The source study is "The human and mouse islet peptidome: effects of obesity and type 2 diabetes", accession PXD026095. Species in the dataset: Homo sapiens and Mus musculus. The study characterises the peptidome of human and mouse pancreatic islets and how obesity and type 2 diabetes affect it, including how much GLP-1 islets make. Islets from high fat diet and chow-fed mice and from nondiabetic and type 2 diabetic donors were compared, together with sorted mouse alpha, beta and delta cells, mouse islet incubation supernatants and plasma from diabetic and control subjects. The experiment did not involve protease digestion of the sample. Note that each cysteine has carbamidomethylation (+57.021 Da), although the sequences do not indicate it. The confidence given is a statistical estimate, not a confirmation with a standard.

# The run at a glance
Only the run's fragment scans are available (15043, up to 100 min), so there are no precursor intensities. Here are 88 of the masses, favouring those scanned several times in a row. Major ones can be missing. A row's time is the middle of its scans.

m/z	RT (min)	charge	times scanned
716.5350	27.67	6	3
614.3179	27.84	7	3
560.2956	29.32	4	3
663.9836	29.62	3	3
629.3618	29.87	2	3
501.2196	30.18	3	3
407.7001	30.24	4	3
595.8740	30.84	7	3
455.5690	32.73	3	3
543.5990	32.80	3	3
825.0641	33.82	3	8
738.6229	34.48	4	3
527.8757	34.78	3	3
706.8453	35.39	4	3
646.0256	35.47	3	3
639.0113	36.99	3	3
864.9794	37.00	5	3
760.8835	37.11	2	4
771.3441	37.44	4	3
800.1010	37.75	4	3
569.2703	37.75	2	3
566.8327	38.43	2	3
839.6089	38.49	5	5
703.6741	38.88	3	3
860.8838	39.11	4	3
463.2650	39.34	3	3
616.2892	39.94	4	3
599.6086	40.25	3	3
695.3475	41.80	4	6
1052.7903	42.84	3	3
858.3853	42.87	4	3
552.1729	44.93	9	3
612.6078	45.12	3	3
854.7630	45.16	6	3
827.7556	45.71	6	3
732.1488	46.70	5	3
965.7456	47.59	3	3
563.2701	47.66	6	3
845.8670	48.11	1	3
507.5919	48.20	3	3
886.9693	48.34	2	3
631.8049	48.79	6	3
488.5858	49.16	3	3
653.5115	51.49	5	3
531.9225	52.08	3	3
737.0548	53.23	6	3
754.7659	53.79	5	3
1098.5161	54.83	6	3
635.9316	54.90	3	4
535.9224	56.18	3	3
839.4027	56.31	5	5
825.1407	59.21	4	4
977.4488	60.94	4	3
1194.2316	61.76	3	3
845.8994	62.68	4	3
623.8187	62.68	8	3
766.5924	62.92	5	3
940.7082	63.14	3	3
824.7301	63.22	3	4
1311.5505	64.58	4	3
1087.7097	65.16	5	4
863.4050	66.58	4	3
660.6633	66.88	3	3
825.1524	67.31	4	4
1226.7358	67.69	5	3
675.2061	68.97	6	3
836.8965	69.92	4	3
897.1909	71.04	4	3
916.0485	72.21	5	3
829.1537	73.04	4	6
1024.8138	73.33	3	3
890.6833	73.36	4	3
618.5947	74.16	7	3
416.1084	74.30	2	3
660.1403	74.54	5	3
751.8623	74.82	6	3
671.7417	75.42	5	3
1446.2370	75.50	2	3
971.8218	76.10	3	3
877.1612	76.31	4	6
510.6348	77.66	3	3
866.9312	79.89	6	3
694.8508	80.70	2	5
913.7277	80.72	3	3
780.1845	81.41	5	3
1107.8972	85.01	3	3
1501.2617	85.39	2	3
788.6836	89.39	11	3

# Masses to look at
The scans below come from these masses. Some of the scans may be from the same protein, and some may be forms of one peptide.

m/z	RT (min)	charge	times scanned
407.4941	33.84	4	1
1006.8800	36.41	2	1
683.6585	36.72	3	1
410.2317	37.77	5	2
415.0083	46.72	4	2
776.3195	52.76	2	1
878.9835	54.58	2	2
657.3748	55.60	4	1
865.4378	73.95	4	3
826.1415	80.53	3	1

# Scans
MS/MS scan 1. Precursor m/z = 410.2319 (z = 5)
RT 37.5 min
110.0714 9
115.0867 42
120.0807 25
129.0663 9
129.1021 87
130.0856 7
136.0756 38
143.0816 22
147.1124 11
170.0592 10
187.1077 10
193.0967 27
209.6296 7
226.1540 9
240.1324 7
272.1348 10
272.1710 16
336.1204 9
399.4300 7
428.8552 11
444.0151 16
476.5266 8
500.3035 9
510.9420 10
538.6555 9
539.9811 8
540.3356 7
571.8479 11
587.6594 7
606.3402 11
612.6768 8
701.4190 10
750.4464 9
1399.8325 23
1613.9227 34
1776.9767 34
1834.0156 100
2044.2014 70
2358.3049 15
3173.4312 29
Matched peaks: y1 (147.11), y10^2 (571.85), y12 (1399.83), y13^3 (500.30), y14 (1613.92), y14^3 (538.66), y15 (1776.98), y16 (1834.02), b2 (143.08), y1-H2O (129.10), y1-NH3 (130.09), a2 (115.09), int AG (129.07), int GYD (336.12), imm Y (136.08)
Proposed peptides:
1. AAAGYDVEKNNSRIKLGLK, probability 0.45
2. AAAGYDVEKNNSRIKLGIK, probability 0.45
These differ only by I and L, which have the same mass.
From: Histone H1.4 (H1-4, P10412, Homo sapiens) (or a close relative)

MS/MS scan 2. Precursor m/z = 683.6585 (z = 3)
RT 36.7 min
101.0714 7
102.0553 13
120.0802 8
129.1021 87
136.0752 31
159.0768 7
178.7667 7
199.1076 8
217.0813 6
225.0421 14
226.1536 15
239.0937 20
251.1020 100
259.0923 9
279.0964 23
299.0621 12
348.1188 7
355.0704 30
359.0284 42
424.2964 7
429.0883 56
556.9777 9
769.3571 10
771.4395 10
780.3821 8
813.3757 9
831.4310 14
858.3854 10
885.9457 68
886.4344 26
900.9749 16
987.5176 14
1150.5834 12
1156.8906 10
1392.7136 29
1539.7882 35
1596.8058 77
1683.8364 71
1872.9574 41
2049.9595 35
Matched peaks: y7 (831.43), y9 (987.52), y10 (1150.58), y13 (1392.71), y14 (1539.79), y15 (1596.81), y16 (1683.84), y17^2 (885.95), b2 (279.10), y1-H2O (129.10), b3-H2O (348.12), a2 (251.10), imm Q (101.07), imm F (120.08), imm Y (136.08)
Proposed peptides:
1. DYSSGFGGKYGVQADRVDK, probability 0.90
From: Src substrate cortactin (CTTN, Q14247, Homo sapiens)

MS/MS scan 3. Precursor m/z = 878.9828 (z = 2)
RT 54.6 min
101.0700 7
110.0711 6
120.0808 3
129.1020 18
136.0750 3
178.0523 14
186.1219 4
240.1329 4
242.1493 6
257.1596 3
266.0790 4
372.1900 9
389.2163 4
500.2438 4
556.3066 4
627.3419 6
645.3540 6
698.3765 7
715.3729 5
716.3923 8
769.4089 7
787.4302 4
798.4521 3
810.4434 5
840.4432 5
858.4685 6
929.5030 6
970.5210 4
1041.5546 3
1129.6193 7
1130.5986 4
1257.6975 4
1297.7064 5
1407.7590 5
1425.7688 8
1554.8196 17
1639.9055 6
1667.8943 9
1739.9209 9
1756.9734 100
Matched peaks: y6 (645.35), y7 (716.39), y8 (787.43), y9 (858.47), y10 (929.50), y12 (1129.62), y13 (1257.70), b3 (372.19), b4 (500.24), b6 (715.37), b9 (970.52), b10 (1041.55), b13 (1297.71), b14 (1425.77), b15 (1554.82), b16 (1667.89), y6-H2O (627.34), y7-H2O (698.38), y8-H2O (769.41), y9-H2O (840.44), y12-H2O^2 (556.31), b7-H2O (810.44), b14-H2O (1407.76), a16 (1639.91), int GK (186.12), int LQ (242.15), int QK (257.16), int FLQ (389.22), imm Q (101.07), imm F (120.08)
Proposed peptides:
1. [Gln->pyro-Glu]-QFLQKSLAAAAGKQELA, probability 0.99
From: Somatostatin (SST, P61278, Homo sapiens)

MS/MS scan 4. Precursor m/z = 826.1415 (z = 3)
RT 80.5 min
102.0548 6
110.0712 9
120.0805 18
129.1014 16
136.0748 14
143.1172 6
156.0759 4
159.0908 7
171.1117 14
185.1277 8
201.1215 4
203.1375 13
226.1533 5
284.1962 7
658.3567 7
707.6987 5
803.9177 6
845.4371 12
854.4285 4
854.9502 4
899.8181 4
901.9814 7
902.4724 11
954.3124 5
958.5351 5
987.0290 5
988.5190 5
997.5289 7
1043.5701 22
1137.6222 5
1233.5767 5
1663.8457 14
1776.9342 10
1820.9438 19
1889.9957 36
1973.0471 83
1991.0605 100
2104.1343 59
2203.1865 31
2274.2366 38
Matched peaks: y2 (203.14), b2 (171.11), b3 (284.20), b16 (1663.85), b17 (1776.93), b18 (1890.00), b19 (1991.06), b20 (2104.13), b21 (2203.19), b22 (2274.24), b22^2 (1137.62), y2-H2O (185.13), b10-H2O (988.52), b19-H2O (1973.05), b19-H2O^2 (987.03), b20-H2O^2 (1043.57), a2 (143.12), imm H (110.07)
Proposed peptides:
1. AVLPQTAHSTSPMRSVLLTLVALA, probability 0.90
From: Receptor-type tyrosine-protein phosphatase-like N (PTPRN, Q16849, Homo sapiens)

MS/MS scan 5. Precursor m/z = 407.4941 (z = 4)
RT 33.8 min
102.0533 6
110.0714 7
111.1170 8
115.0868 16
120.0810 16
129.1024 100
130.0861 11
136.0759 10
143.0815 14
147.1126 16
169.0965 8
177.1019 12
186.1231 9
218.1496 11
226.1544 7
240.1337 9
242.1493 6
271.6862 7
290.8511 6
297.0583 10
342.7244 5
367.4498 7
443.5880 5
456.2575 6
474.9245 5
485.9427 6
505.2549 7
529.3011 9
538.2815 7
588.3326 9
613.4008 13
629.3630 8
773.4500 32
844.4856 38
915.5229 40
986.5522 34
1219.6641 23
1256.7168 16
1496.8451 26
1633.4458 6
Matched peaks: y1 (147.11), y2 (218.15), y5 (588.33), y7 (773.45), y8 (844.49), y9 (915.52), y10 (986.55), y11^2 (529.30), y13^2 (629.36), b2 (242.15), y1-H2O (129.10), y1-NH3 (130.09), y15-NH3 (1496.85), int AA-CO (115.09), int AA (143.08), int GK (186.12), imm E (102.05)
Proposed peptides:
1. LQKSLAAAAGKQELAK, probability 0.99
From: Somatostatin (SST, P61278, Homo sapiens)

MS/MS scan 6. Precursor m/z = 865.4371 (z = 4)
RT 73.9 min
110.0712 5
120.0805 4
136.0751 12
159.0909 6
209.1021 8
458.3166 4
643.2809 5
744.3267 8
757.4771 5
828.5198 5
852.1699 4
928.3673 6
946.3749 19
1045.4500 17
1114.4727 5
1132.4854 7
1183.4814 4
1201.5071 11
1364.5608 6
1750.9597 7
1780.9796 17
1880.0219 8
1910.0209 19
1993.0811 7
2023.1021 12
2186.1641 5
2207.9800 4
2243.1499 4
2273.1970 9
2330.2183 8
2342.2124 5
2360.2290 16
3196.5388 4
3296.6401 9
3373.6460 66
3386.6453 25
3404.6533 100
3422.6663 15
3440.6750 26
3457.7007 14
Matched peaks: none made
Proposed peptides: unidentified

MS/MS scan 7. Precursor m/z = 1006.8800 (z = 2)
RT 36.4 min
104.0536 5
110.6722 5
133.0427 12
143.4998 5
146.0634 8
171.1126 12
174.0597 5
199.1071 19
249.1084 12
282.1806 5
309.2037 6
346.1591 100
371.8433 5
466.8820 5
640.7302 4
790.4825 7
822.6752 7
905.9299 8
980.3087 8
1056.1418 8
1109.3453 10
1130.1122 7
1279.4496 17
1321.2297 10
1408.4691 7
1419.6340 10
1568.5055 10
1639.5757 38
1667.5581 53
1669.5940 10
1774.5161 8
Matched peaks: y2 (249.11), y3 (346.16), y14 (1639.58), b8 (980.31), b9 (1109.35), b11 (1279.45), b12 (1408.47), b13 (1568.51), b14 (1667.56), int GL (171.11), int PT (199.11), imm C(cam) (133.04)
Proposed peptides:
1. RCGGCCNDEGLECVPTE, probability 0.90
From: Vascular endothelial growth factor A, long form (VEGFA, P15692, Homo sapiens)

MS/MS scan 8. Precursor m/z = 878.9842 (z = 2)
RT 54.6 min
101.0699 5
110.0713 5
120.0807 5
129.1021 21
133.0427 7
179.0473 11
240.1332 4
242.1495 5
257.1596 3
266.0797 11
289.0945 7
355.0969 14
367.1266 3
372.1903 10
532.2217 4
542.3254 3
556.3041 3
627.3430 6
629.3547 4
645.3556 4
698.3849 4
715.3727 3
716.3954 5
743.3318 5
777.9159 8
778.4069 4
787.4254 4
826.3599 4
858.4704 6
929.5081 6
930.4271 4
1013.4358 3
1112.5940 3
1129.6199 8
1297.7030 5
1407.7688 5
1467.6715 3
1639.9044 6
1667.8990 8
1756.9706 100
The same precursor as scan 3 and at about the same time. The peaks in common include that scan's b13, b16, y6, y7, y8, y9, y10 and y12.
Matched peaks: y6 (645.36), y7 (716.40), y8 (787.43), y9 (858.47), y10 (929.51), y12 (1129.62), y13^2 (629.35), b3 (372.19), b6 (715.37), b11 (1112.59), b13 (1297.70), b15^2 (777.92), b16 (1667.90), y6-H2O (627.34), y7-H2O (698.38), y12-H2O^2 (556.30), b14-H2O (1407.77), a16 (1639.90), int AGK (257.16), imm Q (101.07), imm F (120.08)
Proposed peptides:
1. [Gln->pyro-Glu]-QFLQKSLAAAAGKQELA, probability 0.99
From: Somatostatin (SST, P61278, Homo sapiens)

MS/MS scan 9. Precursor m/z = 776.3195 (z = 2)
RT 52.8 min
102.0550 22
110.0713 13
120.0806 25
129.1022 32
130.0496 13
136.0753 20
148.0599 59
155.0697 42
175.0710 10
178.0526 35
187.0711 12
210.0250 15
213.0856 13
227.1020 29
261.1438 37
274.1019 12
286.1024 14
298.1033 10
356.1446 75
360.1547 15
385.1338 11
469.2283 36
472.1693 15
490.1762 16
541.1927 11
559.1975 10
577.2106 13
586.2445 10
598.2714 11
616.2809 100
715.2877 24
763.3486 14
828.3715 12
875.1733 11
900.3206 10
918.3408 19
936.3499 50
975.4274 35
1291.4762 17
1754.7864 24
Matched peaks: y1 (148.06), y2 (261.14), y5 (616.28), y6 (763.35), y8 (975.43), b2 (175.07), b5 (490.18), b6 (577.21), b9 (936.35), y1-H2O (130.05), y5-H2O (598.27), b3-H2O (286.10), b5-H2O (472.17), b6-H2O (559.20), b9-H2O (918.34), int EG (187.07), int PD (213.09), int PE (227.10), int SEG (274.10), int PEE (356.14), int PDF (360.15), int PEEL (469.23), int PDFPE (586.24), int PDFPEE (715.29), imm E (102.06), imm F (120.08)
Proposed peptides:
1. SSEGESPDFPEELE, probability 0.99
From: VIP peptides (VIP, P01282, Homo sapiens)

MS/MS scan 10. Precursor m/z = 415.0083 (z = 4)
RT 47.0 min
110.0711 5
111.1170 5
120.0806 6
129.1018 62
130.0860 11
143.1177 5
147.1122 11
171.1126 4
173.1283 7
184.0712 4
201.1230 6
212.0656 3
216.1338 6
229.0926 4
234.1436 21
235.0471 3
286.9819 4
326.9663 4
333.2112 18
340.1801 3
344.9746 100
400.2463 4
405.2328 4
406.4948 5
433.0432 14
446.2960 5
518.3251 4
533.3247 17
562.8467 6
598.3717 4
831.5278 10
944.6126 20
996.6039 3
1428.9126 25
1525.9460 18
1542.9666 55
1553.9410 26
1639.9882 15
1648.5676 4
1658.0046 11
Matched peaks: y1 (147.11), y2 (234.14), y3 (333.21), y4 (446.30), y5 (533.32), y8 (831.53), y9 (944.61), y13 (1428.91), y14 (1542.97), b2 (229.09), b10^2 (562.85), y1-H2O (129.10), y1-NH3 (130.09), y2-H2O (216.13), y14-NH3 (1525.95), b2-NH3 (212.07), b7-NH3^2 (405.23), int LG-CO (143.12), int LG (171.11), int SL-CO (173.13), int SL (201.12)
Proposed peptides:
1. NNSRIKLGLKSLVSK, probability 0.50
2. NNSRIKLGIKSLVSK, probability 0.50
These differ only by I and L, which have the same mass.
From: Histone H1.4 (H1-4, P10412, Homo sapiens) (or a close relative)

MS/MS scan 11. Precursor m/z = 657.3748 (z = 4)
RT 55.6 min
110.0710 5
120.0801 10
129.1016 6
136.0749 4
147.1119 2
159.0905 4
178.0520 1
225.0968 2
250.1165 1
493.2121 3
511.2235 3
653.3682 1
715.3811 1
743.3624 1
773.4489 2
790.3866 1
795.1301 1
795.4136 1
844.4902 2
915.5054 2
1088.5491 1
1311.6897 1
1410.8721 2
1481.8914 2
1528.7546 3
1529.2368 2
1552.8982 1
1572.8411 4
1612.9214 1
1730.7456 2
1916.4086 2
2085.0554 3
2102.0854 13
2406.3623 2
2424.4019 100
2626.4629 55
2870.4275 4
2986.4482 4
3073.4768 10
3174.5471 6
Against scan 5, this peptide measures about 999.52 Da heavier. The peaks in common include scan 5's y1, y7 and y8.
Matched peaks: y1 (147.11), y7 (773.45), y8 (844.49), y22 (2424.40), y1-H2O (129.10), y22-H2O (2406.36), precursor (2626.46), imm F (120.08)
Proposed peptides:
1. SDPRLRQFLQKSLAAAAGKQELAK, probability 0.60
2. another sequence or form, probability 0.40
From: Somatostatin (SST, P61278, Homo sapiens), if the peptide is right

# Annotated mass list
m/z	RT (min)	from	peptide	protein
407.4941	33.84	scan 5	LQKSLAAAAGKQELAK	SST
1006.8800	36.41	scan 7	RCGGCCNDEGLECVPTE	VEGFA
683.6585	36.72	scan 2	DYSSGFGGKYGVQADRVDK	CTTN
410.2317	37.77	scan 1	AAAGYDVEKNNSRIKLGLK (I or L uncertain)	H1-4 (or a close relative)
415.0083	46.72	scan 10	NNSRIKLGLKSLVSK (I or L uncertain)	H1-4 (or a close relative)
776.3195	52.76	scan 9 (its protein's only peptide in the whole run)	SSEGESPDFPEELE	VIP (rests on one peptide)
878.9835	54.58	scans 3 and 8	[Gln->pyro-Glu]-QFLQKSLAAAAGKQELA	SST
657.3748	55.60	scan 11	SDPRLRQFLQKSLAAAAGKQELAK (uncertain)	SST, if the peptide is right
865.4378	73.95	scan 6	unknown	-
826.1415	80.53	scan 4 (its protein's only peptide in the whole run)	AVLPQTAHSTSPMRSVLLTLVALA	PTPRN (rests on one peptide)

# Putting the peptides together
- Scans 1 and 10: 2 peptides of Histone H1.4 (H1-4, P10412, Homo sapiens). These scans cover residues 67-90 of its 219 residues. Each could also come from a close relative.
- Scans 3, 5 and 8: 2 peptides of Somatostatin (SST, P61278, Homo sapiens). These scans cover residues 33-50 of its 116 residues. Scan 11 may belong here too.